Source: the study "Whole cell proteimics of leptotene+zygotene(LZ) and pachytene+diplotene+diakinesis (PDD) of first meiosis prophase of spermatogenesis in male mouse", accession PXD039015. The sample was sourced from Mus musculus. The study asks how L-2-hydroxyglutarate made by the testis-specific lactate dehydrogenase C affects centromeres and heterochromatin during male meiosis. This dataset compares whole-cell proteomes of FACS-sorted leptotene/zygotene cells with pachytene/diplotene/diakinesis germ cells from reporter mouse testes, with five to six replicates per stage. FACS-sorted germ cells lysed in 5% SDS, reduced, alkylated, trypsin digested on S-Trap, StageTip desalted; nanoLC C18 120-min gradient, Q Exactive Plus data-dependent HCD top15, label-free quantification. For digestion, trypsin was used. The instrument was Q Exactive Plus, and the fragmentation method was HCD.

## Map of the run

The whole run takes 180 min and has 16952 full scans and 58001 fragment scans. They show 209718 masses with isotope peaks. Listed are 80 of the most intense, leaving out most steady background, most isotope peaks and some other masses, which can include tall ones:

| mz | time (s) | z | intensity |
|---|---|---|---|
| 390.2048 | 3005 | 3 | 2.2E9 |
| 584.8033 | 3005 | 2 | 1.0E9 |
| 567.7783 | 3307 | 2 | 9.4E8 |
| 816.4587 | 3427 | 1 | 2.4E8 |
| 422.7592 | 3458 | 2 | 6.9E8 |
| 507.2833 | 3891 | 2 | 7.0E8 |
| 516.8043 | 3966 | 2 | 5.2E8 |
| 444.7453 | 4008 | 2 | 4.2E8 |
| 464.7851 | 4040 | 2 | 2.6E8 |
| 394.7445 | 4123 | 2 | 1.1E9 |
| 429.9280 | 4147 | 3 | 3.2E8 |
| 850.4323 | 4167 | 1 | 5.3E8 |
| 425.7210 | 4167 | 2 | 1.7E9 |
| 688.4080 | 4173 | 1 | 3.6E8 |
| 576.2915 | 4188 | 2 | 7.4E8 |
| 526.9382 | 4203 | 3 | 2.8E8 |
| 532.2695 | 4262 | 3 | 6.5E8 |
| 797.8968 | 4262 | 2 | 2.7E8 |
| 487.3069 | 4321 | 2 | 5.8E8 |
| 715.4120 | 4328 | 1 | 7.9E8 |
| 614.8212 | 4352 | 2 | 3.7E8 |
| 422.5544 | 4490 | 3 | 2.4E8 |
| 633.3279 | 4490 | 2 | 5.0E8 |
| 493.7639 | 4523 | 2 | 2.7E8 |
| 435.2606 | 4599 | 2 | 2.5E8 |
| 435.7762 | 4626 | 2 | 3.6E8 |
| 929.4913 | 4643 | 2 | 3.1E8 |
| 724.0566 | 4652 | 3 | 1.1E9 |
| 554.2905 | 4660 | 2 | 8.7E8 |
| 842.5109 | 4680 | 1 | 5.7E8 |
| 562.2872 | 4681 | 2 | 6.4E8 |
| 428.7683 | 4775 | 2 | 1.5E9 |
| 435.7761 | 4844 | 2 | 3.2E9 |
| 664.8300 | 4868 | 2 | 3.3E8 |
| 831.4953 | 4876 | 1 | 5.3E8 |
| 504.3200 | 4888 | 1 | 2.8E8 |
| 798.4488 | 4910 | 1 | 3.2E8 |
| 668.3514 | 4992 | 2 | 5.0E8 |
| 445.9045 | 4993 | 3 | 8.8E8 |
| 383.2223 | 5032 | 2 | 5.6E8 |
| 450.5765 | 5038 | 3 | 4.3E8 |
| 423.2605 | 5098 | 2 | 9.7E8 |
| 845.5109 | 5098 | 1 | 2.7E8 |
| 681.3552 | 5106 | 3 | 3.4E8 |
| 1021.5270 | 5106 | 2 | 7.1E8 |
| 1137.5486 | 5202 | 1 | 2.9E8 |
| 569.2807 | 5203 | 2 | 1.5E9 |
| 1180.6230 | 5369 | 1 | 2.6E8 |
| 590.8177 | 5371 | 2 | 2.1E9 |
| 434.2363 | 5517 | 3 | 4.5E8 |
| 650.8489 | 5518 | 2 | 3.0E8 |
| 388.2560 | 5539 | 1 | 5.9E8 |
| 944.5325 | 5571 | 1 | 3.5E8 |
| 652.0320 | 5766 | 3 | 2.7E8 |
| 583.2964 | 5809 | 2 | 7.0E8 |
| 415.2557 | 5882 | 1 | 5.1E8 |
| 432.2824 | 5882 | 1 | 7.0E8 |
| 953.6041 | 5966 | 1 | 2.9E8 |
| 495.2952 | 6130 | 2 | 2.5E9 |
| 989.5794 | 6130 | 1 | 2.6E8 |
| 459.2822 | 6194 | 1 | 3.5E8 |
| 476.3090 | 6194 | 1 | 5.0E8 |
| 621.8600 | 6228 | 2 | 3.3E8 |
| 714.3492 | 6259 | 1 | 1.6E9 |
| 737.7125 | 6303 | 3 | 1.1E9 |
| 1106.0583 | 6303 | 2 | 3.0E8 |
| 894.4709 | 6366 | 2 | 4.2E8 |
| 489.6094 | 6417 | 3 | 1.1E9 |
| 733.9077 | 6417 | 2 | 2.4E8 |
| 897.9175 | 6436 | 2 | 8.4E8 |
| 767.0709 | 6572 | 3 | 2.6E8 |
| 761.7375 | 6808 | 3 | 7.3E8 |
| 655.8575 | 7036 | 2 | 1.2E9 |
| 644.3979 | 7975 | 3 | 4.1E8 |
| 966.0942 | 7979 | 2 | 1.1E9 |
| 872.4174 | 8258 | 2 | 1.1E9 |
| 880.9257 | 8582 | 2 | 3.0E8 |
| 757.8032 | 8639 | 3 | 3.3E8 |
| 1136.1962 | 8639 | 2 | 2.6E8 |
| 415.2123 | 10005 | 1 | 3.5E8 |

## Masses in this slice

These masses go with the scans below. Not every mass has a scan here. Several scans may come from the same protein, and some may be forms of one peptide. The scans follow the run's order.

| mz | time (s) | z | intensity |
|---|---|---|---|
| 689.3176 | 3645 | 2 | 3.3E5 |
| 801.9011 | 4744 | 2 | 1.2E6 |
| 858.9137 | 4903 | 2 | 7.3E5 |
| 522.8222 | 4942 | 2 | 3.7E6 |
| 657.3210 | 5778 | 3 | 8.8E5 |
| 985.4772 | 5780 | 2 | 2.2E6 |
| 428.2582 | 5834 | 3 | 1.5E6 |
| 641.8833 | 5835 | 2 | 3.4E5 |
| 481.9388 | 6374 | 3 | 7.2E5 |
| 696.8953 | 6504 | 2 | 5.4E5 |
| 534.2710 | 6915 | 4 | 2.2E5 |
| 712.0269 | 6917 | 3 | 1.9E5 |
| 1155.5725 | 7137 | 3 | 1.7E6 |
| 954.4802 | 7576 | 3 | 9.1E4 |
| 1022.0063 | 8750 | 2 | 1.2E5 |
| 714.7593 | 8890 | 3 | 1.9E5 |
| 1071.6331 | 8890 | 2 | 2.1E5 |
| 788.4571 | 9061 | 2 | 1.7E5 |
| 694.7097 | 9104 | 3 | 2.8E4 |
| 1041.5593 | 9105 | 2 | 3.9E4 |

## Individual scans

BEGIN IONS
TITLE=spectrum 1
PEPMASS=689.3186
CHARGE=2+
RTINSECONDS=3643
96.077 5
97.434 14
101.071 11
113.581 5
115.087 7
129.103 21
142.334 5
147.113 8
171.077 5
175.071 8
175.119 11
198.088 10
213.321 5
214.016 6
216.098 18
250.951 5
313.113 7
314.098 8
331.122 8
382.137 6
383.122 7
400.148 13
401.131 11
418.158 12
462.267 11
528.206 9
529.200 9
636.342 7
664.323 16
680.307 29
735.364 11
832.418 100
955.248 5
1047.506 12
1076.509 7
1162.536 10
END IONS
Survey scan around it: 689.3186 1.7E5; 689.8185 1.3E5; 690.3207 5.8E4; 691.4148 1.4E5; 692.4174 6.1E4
Best match: QSDSQPASDSLSR, 0.99
From: Pleckstrin homology domain-containing family A member 1 (Plekha1, Q8BUL6)
Ions assigned:
- y1, 175.119
- y4, 462.267
- y6, 664.323
- y7, 735.364
- y8, 832.418
- y10, 1047.506
- y11, 1162.536
- b2, 216.098
- b3, 331.122
- b4, 418.158
- b2-H2O, 198.088
- b3-H2O, 313.113
- b3-NH3, 314.098
- b4-H2O, 400.148
- b4-NH3, 401.131
- b5-H2O, 528.206
- a1, 101.071
- p-H2O(2+), 680.307

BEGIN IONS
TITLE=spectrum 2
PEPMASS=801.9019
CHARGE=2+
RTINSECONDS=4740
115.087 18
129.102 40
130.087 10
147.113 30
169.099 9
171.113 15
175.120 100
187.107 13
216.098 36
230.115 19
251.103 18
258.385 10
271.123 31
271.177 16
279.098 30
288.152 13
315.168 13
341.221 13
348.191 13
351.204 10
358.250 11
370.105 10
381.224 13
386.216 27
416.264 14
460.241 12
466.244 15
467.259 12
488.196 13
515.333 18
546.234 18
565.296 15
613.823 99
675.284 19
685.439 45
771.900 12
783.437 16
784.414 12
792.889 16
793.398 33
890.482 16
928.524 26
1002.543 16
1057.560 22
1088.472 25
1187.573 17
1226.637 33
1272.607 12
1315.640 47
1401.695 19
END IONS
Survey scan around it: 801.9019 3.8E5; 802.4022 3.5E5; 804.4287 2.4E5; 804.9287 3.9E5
Best match: MREEENEGIVQLR, 0.99
From: Cullin-5 (Cul5, Q9D5V5)
Ions assigned:
- y1, 175.120
- y3, 416.264
- y4, 515.333
- y6, 685.439
- y8, 928.524
- y9, 1057.560
- y11, 1315.640
- b2, 288.152
- b4, 546.234
- b5, 675.284
- b8(2+), 488.196
- b9, 1088.472
- y2-NH3, 271.177
- b2-NH3, 271.123
- p-H2O(2+), 792.889
- p-NH3(2+), 793.398
- internal GI, 171.113
- internal IVQ, 341.221

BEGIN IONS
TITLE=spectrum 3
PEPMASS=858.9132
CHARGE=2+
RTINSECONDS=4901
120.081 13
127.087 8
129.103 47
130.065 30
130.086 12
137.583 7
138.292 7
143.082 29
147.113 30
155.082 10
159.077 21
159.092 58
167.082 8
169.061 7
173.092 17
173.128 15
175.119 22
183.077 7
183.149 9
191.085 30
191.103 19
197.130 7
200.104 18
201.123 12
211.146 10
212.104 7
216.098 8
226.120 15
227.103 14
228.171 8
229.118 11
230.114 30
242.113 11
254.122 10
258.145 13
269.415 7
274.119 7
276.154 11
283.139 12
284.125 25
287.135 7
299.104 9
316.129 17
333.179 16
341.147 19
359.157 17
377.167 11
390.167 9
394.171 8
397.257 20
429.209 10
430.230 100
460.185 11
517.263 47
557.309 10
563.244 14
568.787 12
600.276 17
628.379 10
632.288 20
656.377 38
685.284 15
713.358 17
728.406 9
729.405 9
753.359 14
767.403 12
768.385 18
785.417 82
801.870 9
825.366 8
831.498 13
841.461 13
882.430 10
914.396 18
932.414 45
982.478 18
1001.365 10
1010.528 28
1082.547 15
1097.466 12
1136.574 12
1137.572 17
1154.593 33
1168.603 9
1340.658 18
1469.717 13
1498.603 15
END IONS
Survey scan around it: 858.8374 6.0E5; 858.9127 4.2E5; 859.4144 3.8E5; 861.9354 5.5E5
Best match: KVSNGAVEPQGSWEGTA, 0.99
From: Protein GPR107 (Gpr107, Q8BUV8)
Ions assigned:
- y2, 191.103
- y4, 377.167
- y5, 563.244
- y9, 932.414
- b2, 228.171
- b6, 557.309
- b7, 656.377
- b8, 785.417
- b10, 1010.528
- b12, 1154.593
- b13, 1340.658
- b14, 1469.717
- y2-H2O, 173.092
- y3-H2O, 230.114
- y4-H2O, 359.157
- y9-H2O, 914.396
- b2-NH3, 211.146
- b8-H2O, 767.403
- b8-NH3, 768.385
- b12-H2O, 1136.574
- b12-NH3, 1137.572
- b12-H2O(2+), 568.787
- a7, 628.379
- internal PQG, 283.139
- internal GSWE, 460.185
- imm. W, 159.092

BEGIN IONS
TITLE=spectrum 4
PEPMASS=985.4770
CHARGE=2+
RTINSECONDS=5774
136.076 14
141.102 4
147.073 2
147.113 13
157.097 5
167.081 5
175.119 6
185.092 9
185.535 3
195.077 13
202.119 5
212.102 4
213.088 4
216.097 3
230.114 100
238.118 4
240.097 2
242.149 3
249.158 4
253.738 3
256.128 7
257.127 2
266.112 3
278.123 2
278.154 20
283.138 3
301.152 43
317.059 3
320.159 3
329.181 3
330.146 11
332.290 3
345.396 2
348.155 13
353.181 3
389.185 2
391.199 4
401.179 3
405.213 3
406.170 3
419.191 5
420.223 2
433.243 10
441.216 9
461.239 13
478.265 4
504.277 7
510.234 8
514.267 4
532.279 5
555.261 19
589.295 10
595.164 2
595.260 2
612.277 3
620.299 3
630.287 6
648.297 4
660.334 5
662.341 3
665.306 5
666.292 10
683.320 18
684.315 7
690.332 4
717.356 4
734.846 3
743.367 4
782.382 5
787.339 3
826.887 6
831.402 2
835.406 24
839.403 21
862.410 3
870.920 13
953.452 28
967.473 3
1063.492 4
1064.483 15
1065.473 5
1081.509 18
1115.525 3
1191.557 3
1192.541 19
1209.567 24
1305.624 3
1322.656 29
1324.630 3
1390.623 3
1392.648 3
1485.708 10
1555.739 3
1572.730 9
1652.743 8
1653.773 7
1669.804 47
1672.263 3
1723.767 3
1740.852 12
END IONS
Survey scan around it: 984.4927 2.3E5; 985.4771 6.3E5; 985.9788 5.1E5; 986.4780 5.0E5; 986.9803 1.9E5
Best match: TQAPSYLQQNGVQNYMK, 0.99
From: Cullin-5 (Cul5, Q9D5V5)
Ions assigned:
- y1, 147.113
- y2, 278.154
- y3, 441.216
- y4, 555.261
- y5, 683.320
- y6, 782.382
- y7, 839.403
- y8, 953.452
- y9, 1081.509
- y10, 1209.567
- y11, 1322.656
- y12, 1485.708
- y12(2+), 743.367
- y13, 1572.730
- y14, 1669.804
- y14(2+), 835.406
- y15, 1740.852
- y15(2+), 870.920
- b2, 230.114
- b3, 301.152
- b6, 648.297
- y5-NH3, 666.292
- y9-NH3, 1064.483
- y10-NH3, 1192.541
- y11-NH3, 1305.624
- y12-NH3(2+), 734.846
- y13-NH3, 1555.739
- y14-NH3(2+), 826.887
- y15-NH3(2+), 862.410
- b2-H2O, 212.102
- b2-NH3, 213.088
- b3-H2O, 283.138
- b6-H2O, 630.287
- a2, 202.119
- internal GV, 157.097
- internal PS-H2O, 167.081
- internal PS, 185.092
- internal APS-H2O, 238.118
- internal LQ, 242.149
- internal APS, 256.128
- internal QQ, 257.127
- internal PSY-H2O, 330.146
- internal PSY, 348.155
- internal YLQ, 405.213
- internal QNY, 406.170
- internal APSY, 419.191
- internal PSYL, 461.239
- internal PSYLQ, 589.295
- internal PSYLQQ, 717.356
- imm. Y, 136.076

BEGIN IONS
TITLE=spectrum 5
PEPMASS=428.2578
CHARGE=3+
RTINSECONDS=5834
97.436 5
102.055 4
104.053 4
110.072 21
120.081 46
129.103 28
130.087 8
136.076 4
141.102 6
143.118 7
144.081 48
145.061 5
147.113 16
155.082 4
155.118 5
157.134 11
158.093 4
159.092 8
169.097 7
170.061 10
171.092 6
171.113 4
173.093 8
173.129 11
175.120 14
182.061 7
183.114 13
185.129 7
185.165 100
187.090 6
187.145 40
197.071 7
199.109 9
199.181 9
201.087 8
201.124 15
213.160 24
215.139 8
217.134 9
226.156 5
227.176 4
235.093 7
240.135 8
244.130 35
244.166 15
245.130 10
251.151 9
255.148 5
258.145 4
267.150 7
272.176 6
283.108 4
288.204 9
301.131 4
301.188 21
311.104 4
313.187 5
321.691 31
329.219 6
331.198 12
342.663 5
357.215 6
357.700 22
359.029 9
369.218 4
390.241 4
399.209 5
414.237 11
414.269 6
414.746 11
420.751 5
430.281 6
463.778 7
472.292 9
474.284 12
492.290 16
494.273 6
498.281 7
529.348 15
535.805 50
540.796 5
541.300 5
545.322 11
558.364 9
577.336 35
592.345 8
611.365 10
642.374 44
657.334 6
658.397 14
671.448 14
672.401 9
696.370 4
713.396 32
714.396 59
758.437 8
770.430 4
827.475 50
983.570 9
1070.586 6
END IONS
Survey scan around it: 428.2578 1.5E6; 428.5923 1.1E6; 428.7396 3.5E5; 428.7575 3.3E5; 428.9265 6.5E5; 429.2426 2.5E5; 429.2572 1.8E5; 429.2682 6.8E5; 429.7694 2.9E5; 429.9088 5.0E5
Best match: VLSGVLHYLGPK, 0.99
From: Gem (Nuclear organelle) associated protein 4 (Gemin4, Q6P6L6)
Ions assigned:
- y1, 147.113
- y2, 244.166
- y3, 301.188
- y4, 414.269
- y5, 577.336
- y6, 714.396
- y6(2+), 357.700
- y7, 827.475
- y8(2+), 463.778
- y9, 983.570
- y9(2+), 492.290
- y10(2+), 535.805
- y11(2+), 592.345
- b2, 213.160
- b4, 357.215
- y1-H2O, 129.103
- y1-NH3, 130.087
- y2-H2O, 226.156
- a2, 185.165
- a4, 329.219
- internal LSG-H2O, 240.135
- internal SGV, 244.130
- internal LSG, 258.145
- imm. H, 110.072
- imm. Y, 136.076

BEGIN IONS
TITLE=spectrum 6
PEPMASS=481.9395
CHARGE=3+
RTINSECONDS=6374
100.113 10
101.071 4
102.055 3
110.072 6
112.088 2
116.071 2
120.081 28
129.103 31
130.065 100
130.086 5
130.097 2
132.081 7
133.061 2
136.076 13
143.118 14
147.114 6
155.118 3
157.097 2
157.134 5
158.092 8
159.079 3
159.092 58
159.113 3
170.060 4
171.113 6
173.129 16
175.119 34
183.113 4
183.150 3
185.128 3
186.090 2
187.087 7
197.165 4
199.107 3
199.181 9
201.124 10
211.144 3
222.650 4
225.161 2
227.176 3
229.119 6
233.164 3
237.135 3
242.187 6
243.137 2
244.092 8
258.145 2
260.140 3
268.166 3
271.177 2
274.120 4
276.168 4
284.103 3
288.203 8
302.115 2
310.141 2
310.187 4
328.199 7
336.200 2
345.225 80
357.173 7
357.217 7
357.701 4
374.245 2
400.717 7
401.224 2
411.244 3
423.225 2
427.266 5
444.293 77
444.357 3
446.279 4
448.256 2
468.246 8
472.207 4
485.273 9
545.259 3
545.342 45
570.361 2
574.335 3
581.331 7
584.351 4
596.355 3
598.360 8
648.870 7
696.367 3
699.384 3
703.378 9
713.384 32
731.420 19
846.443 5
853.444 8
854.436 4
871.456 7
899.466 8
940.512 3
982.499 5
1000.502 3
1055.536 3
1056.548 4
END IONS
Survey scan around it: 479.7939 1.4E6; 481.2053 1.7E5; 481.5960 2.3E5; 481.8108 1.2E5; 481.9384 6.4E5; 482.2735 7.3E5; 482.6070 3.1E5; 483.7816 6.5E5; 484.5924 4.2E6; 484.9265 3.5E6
Best match: KLDQLDWTVGLR, 0.99
From: Gem (Nuclear organelle) associated protein 4 (Gemin4, Q6P6L6)
Ions assigned:
- y1, 175.119
- y2, 288.203
- y3, 345.225
- y4, 444.293
- y4(2+), 222.650
- y5, 545.342
- y6, 731.420
- y7, 846.443
- b2, 242.187
- b3, 357.217
- b4, 485.273
- b4(2+), 243.137
- b5, 598.360
- b6, 713.384
- b7, 899.466
- b8, 1000.502
- y1-NH3, 158.092
- y2-NH3, 271.177
- y3-NH3, 328.199
- y4-NH3, 427.266
- y6-NH3(2+), 357.701
- b2-NH3, 225.161
- b4-NH3, 468.246
- b5-NH3, 581.331
- b8-H2O, 982.499
- a5, 570.361
- internal VG-CO, 129.103
- internal GL-CO, 143.118
- internal VG, 157.097
- internal GL, 171.113
- internal TV-CO, 173.129
- internal TV-H2O, 183.113
- internal TV, 201.124
- internal LD, 229.119
- internal DQ, 244.092
- internal TVG, 258.145
- internal DW-CO, 274.120
- internal DW, 302.115
- internal DQLD, 472.207
- imm. Q, 101.071
- imm. R-NH3, 112.088
- imm. W, 159.092

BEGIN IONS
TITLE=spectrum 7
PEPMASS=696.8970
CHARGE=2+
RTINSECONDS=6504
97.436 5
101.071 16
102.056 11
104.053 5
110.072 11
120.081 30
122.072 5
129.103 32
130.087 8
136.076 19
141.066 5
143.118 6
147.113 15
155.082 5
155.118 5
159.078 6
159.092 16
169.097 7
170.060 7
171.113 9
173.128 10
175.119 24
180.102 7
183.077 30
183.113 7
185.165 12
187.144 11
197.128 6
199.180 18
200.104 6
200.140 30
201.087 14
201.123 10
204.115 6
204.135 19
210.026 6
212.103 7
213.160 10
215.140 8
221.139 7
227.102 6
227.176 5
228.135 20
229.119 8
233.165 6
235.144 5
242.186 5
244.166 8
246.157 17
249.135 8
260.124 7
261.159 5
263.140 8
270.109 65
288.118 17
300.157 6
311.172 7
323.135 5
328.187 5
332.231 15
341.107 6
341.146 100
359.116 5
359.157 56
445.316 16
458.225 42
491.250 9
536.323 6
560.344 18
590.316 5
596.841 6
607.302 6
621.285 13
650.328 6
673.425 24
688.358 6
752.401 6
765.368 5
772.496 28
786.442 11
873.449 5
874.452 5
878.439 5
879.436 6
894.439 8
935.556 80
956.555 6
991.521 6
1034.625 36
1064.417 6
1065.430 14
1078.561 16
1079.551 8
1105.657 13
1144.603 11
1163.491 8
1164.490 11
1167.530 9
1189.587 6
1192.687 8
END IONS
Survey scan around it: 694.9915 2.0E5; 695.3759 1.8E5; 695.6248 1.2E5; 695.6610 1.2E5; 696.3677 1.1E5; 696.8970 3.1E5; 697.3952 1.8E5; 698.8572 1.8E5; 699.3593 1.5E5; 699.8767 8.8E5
Best match: [Acetyl]-SASAVYVLDLKGK, 0.90
From: AP-1 complex subunit mu-1 (Ap1m1, P35585)
Ions assigned:
- y1, 147.113
- y2, 204.135
- y3, 332.231
- y4, 445.316
- y5, 560.344
- y6, 673.425
- y7, 772.496
- y8, 935.556
- y9, 1034.625
- y10, 1105.657
- y11, 1192.687
- y11(2+), 596.841
- b2, 201.087
- b3, 288.118
- b4, 359.157
- b5, 458.225
- b6, 621.285
- y1-H2O, 129.103
- y1-NH3, 130.087
- b2-H2O, 183.077
- b3-H2O, 270.109
- b4-H2O, 341.146
- a1, 102.056
- a3, 260.124
- internal AS-H2O, 141.066
- internal AV-CO, 143.118
- internal AS, 159.078
- internal AV, 171.113
- internal VL-CO, 185.165
- internal LD-CO, 201.123
- internal VL, 213.160
- internal LD, 229.119
- internal VY-CO, 235.144
- internal LK, 242.186
- internal VY, 263.140
- internal VLD, 328.187
- internal YVLD, 491.250
- imm. Y, 136.076

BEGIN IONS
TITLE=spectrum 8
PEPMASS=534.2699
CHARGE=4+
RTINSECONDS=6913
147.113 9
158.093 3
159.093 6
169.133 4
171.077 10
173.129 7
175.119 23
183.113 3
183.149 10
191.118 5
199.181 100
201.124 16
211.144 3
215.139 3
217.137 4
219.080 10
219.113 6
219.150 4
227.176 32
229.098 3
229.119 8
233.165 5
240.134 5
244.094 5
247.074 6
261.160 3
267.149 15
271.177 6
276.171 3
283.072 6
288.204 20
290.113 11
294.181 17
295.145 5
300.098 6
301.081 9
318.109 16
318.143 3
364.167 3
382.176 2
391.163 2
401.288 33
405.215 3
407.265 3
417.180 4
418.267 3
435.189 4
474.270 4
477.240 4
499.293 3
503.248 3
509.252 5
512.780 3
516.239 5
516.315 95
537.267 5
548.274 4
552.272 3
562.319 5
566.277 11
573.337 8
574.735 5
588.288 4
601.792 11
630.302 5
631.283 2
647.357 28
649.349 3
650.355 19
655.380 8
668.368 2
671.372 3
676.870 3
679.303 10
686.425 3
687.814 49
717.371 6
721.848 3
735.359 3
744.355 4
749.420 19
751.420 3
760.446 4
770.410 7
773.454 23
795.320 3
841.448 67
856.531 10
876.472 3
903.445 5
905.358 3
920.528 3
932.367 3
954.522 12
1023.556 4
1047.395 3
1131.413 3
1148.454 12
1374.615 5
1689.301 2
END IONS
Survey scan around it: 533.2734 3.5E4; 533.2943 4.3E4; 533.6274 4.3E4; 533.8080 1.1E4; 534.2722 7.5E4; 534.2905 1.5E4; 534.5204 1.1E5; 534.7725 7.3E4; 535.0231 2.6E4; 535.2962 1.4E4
Best match: LITDHHWNNAGDLMDLIR, 0.99
From: Translation initiation factor eIF2B subunit beta (Eif2b2, Q99LD9)
Ions assigned:
- y1, 175.119
- y2, 288.204
- y3, 401.288
- y4, 516.315
- y5, 647.357
- y6, 760.446
- b2, 227.176
- b6, 717.371
- b7, 903.445
- b8(2+), 509.252
- b9(2+), 566.277
- b10(2+), 601.792
- b11(2+), 630.302
- b12, 1374.615
- b12(2+), 687.814
- b13(2+), 744.355
- y1-NH3, 158.093
- y2-NH3, 271.177
- y4-NH3, 499.293
- b12-NH3(2+), 679.303
- b13-H2O(2+), 735.359
- a2, 199.181
- internal DL-CO, 201.124
- internal IT, 215.139
- internal MD-CO, 219.080
- internal DL, 229.119
- internal AGD, 244.094
- internal MD, 247.074
- internal GDLM, 417.180
- imm. W, 159.093
Likely interfering peptide: IIADTFLFK, charge 2, m/z 534.31; its peaks: y1 147.113, y2 294.181, y3 407.265, y5 655.380, y6 770.410, y7 841.448

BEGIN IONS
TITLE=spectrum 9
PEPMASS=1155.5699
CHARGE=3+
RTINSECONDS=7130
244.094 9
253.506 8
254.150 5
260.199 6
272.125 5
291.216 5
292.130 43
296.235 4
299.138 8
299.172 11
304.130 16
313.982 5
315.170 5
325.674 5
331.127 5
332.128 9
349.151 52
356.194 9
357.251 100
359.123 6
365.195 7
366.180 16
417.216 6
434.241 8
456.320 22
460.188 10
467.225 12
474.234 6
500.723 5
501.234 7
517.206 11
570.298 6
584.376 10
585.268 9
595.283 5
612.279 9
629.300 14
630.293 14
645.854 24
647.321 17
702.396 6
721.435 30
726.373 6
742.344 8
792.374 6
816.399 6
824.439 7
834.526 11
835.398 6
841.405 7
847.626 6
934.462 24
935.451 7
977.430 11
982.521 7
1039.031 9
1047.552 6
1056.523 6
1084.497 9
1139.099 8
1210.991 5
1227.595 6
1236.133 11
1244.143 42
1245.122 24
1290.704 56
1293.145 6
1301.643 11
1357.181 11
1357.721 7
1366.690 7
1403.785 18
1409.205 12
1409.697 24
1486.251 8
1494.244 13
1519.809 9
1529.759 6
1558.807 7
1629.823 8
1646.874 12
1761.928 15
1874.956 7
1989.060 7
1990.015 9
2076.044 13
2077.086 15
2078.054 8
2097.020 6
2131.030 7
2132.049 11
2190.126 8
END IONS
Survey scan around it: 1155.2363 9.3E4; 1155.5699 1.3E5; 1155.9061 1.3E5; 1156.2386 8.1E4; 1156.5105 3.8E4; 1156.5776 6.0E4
Best match: no peptide assigned

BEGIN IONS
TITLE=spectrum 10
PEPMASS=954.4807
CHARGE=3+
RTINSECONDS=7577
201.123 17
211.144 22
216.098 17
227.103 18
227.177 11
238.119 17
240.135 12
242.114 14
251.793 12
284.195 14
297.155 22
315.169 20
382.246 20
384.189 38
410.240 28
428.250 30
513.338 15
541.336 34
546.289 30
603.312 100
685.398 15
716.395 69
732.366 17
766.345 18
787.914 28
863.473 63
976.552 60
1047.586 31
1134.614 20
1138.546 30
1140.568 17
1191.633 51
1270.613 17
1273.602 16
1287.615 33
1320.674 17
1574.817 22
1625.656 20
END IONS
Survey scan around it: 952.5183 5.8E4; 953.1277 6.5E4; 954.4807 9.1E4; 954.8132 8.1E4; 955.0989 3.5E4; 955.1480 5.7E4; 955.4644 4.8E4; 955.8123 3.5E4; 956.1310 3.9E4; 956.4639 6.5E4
Best match: GGLSLLSQADSEEPSAQGSALFLGGNEVK, 0.90
From: Erythroid differentiation-related factor 1 (Edrf1, Q6GQV7)
Ions assigned:
- y5, 546.289
- y6, 603.312
- y7, 716.395
- y8, 863.473
- y9, 976.552
- y10, 1047.586
- y11, 1134.614
- y12, 1191.633
- y16, 1574.817
- y16(2+), 787.914
- b4, 315.169
- b5, 428.250
- b6, 541.336
- b13, 1287.615
- b4-H2O, 297.155
- b5-H2O, 410.240
- b12-H2O, 1140.568
- a6, 513.338
- internal LS, 201.123
- internal SQ, 216.098
- internal EP, 227.103
- internal LL, 227.177
- internal PSAQ, 384.189

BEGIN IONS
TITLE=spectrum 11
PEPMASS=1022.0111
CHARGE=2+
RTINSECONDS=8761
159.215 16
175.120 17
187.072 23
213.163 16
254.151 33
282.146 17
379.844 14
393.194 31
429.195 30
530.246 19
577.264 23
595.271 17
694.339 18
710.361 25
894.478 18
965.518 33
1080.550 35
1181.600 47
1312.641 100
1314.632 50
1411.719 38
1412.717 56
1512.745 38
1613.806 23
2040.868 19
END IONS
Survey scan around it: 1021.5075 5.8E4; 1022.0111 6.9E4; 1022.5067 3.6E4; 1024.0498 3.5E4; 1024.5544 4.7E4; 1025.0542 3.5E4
Best match: EGIETTVMTDAAIFAVMSR as its M+1 isotope, 0.99
From: Translation initiation factor eIF2B subunit beta (Eif2b2, Q99LD9)
Ions assigned:
- y1, 175.120
- y3, 393.194
- y6, 710.361
- y8, 894.478
- y9, 965.518
- y10, 1080.550
- y11, 1181.600
- y12, 1312.641
- y13, 1411.719
- y14, 1512.745
- y15, 1613.806
- b2, 187.072
- b4, 429.195
- b5, 530.246
- b3-H2O, 282.146
- b13-H2O, 1314.632
- y13 iso1, 1412.717

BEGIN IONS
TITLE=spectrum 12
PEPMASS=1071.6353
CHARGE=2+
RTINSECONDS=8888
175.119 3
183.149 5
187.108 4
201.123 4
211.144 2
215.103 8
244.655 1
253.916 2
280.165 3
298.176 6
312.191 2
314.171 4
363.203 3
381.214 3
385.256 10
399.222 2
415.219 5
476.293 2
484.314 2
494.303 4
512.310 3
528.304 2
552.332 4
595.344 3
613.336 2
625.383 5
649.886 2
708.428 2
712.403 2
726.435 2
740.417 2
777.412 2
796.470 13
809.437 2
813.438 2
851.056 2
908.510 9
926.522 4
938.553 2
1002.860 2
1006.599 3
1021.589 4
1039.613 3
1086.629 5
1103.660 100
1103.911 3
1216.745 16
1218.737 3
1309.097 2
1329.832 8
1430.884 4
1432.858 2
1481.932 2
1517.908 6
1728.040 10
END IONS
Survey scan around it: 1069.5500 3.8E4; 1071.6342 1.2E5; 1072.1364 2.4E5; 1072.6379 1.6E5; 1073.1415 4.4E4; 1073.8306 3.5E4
Best match: DVVTPLSTLLPPIPNSIPLR, 0.99
From: Isoform 2 of Zinc finger CCCH domain-containing protein 18 (Zc3h18, Q0P678-2)
Ions assigned:
- y1, 175.119
- y3, 385.256
- y7, 796.470
- y9, 1006.599
- y10, 1103.660
- y10(2+), 552.332
- y11, 1216.745
- y12, 1329.832
- y13, 1430.884
- y14, 1517.908
- y16, 1728.040
- b2, 215.103
- b3, 314.171
- b4, 415.219
- b8, 813.438
- b9, 926.522
- b10, 1039.613
- y10-NH3, 1086.629
- b9-H2O, 908.510
- b10-H2O, 1021.589
- a2, 187.108
- internal PL-CO, 183.149
- internal VT, 201.123
- internal PL, 211.144
- internal VTP-H2O, 280.165
- internal VTP, 298.176
- internal TPL, 312.191
- internal TPLS, 399.222
- internal PLSTL, 512.310

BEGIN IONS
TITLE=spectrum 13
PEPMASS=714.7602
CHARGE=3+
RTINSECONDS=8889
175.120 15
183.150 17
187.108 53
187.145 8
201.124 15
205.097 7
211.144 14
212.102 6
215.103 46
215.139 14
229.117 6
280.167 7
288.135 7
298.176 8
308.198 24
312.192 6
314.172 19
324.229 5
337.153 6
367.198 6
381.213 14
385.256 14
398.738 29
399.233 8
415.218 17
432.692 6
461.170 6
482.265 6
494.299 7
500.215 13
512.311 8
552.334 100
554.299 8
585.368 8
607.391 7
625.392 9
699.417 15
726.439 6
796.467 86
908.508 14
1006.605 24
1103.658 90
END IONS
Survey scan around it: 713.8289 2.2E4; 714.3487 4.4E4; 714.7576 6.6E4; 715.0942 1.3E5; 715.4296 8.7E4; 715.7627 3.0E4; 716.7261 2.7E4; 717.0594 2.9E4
The same neutral mass as scan 12, at another charge and at about the same time. Shared peaks include that scan's b3, b4, y1, y3, y7, y9, y10 and y10(2+).
Best match: DVVTPLSTLLPPIPNSIPLR, 0.99
From: Isoform 2 of Zinc finger CCCH domain-containing protein 18 (Zc3h18, Q0P678-2)
Ions assigned:
- y1, 175.120
- y3, 385.256
- y5, 585.368
- y6, 699.417
- y7, 796.467
- y7(2+), 398.738
- y9, 1006.605
- y10, 1103.658
- y10(2+), 552.334
- b2, 215.103
- b3, 314.172
- b4, 415.218
- b9-H2O, 908.508
- a2, 187.108
- internal PL-CO, 183.150
- internal TL-CO, 187.145
- internal VT, 201.124
- internal PL, 211.144
- internal PN, 212.102
- internal TL, 215.139
- internal VTP-H2O, 280.167
- internal VTP, 298.176
- internal LPP, 308.198
- internal TPL, 312.192
- internal LLP, 324.229
- internal PLSTL, 512.311
- internal PLSTLL, 625.392

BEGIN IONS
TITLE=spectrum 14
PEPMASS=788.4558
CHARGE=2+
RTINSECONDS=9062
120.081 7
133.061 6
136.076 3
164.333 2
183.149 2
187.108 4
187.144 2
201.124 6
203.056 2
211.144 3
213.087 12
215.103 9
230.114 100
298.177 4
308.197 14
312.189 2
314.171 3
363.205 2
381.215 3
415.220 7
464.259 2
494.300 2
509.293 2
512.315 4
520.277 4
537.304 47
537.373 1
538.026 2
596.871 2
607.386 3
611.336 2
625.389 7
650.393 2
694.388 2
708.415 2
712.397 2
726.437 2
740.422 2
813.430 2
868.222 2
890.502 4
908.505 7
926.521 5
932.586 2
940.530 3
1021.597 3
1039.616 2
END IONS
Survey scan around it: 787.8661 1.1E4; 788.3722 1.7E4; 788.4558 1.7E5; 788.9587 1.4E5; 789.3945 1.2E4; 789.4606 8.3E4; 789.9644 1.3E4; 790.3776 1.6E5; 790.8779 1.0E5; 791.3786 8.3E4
Relative to scan 12, the neutral mass is about 566.36 Da lighter. Shared peaks include scan 12's b2, b3, b4, b8 and b9. Moved by the same mass: that scan's y7 to 230.114 (y2 here), y10 to 537.304 (y5 here), y11 to 650.393 (y6 here).
Best match: DVVTPLSTLLPPIPN, 0.99
From: Isoform 2 of Zinc finger CCCH domain-containing protein 18 (Zc3h18, Q0P678-2)
Ions assigned:
- y1, 133.061
- y2, 230.114
- y5, 537.304
- y6, 650.393
- b2, 215.103
- b3, 314.171
- b4, 415.220
- b8, 813.430
- b9, 926.521
- y2-NH3, 213.087
- y5-NH3, 520.277
- b9-H2O, 908.505
- b10-H2O, 1021.597
- a2, 187.108
- internal PL-CO, 183.149
- internal VT, 201.124
- internal PL, 211.144
- internal VTP, 298.177
- internal LPP, 308.197
- internal PLSTLL, 625.389

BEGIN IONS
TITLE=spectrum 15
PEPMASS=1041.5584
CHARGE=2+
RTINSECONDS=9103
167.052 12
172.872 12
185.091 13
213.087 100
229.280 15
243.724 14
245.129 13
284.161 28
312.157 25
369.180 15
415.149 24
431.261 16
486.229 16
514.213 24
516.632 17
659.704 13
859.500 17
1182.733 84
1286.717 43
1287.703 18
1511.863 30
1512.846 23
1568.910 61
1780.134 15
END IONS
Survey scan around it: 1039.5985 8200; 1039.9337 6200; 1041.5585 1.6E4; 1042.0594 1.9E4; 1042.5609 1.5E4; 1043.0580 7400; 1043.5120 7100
Best match: SDPDVGPTMPLLAMLLNGLK, 0.90
From: Gem (Nuclear organelle) associated protein 4 (Gemin4, Q6P6L6)
Ions assigned:
- y4, 431.261
- y8, 859.500
- y11, 1182.733
- y14, 1511.863
- y15, 1568.910
- b4, 415.149
- b5, 514.213
- internal PDV, 312.157
- internal PDVG, 369.180

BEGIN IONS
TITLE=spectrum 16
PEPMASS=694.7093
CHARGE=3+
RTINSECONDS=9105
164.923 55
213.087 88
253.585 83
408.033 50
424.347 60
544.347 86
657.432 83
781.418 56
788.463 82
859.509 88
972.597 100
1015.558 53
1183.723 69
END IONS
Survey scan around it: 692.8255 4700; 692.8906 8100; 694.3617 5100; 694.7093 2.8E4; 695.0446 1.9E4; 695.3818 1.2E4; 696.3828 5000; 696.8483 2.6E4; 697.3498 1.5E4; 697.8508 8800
Best match: SDPDVGPTMPLLAMLLNGLK, 0.90
From: Gem (Nuclear organelle) associated protein 4 (Gemin4, Q6P6L6)
Ions assigned:
- y5, 544.347
- y6, 657.432
- y8, 859.509
- y9, 972.597
- internal DP, 213.087

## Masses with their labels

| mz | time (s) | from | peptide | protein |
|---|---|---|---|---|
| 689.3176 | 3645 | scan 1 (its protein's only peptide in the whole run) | QSDSQPASDSLSR | Plekha1 (rests on one peptide) |
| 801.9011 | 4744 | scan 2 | MREEENEGIVQLR | Cul5 |
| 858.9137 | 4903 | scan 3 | KVSNGAVEPQGSWEGTA | Gpr107 |
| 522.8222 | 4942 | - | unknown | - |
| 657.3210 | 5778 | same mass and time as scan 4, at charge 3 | TQAPSYLQQNGVQNYMK | Cul5 |
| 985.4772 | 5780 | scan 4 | TQAPSYLQQNGVQNYMK | Cul5 |
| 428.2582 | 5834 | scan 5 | VLSGVLHYLGPK | Gemin4 |
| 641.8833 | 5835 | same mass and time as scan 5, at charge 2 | VLSGVLHYLGPK | Gemin4 |
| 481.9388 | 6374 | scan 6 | KLDQLDWTVGLR | Gemin4 |
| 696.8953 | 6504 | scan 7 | [Acetyl]-SASAVYVLDLKGK | Ap1m1 |
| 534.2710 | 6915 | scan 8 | LITDHHWNNAGDLMDLIR | Eif2b2 |
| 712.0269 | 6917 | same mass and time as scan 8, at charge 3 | LITDHHWNNAGDLMDLIR | Eif2b2 |
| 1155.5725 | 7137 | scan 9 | unknown | - |
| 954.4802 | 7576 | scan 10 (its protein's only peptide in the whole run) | GGLSLLSQADSEEPSAQGSALFLGGNEVK | Edrf1 (rests on one peptide) |
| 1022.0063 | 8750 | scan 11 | EGIETTVMTDAAIFAVMSR as its M+1 isotope | Eif2b2 |
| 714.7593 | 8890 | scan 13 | DVVTPLSTLLPPIPNSIPLR | Zc3h18 |
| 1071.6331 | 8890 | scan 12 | DVVTPLSTLLPPIPNSIPLR | Zc3h18 |
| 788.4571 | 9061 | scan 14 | DVVTPLSTLLPPIPN | Zc3h18 |
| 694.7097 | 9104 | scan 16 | SDPDVGPTMPLLAMLLNGLK | Gemin4 |
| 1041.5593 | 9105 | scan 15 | SDPDVGPTMPLLAMLLNGLK | Gemin4 |

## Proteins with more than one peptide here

- Scans 2 and 4: 2 peptides of Cullin-5 (Cul5, Q9D5V5). These scans cover residues 216-232 and 699-711 of its 780 residues.
- Scans 5, 6, 15 and 16: 3 peptides of Gem (Nuclear organelle) associated protein 4 (Gemin4, Q6P6L6). These scans cover residues 205-224, 498-509 and 762-773 of its 1058 residues.
- Scans 8 and 11: 2 peptides of Translation initiation factor eIF2B subunit beta (Eif2b2, Q99LD9). These scans cover residues 45-62 and 210-228 of its 351 residues.
- Scans 12, 13 and 14: 2 peptides of Isoform 2 of Zinc finger CCCH domain-containing protein 18 (Zc3h18, Q0P678-2). These scans cover residues 226-245 of its 316 residues.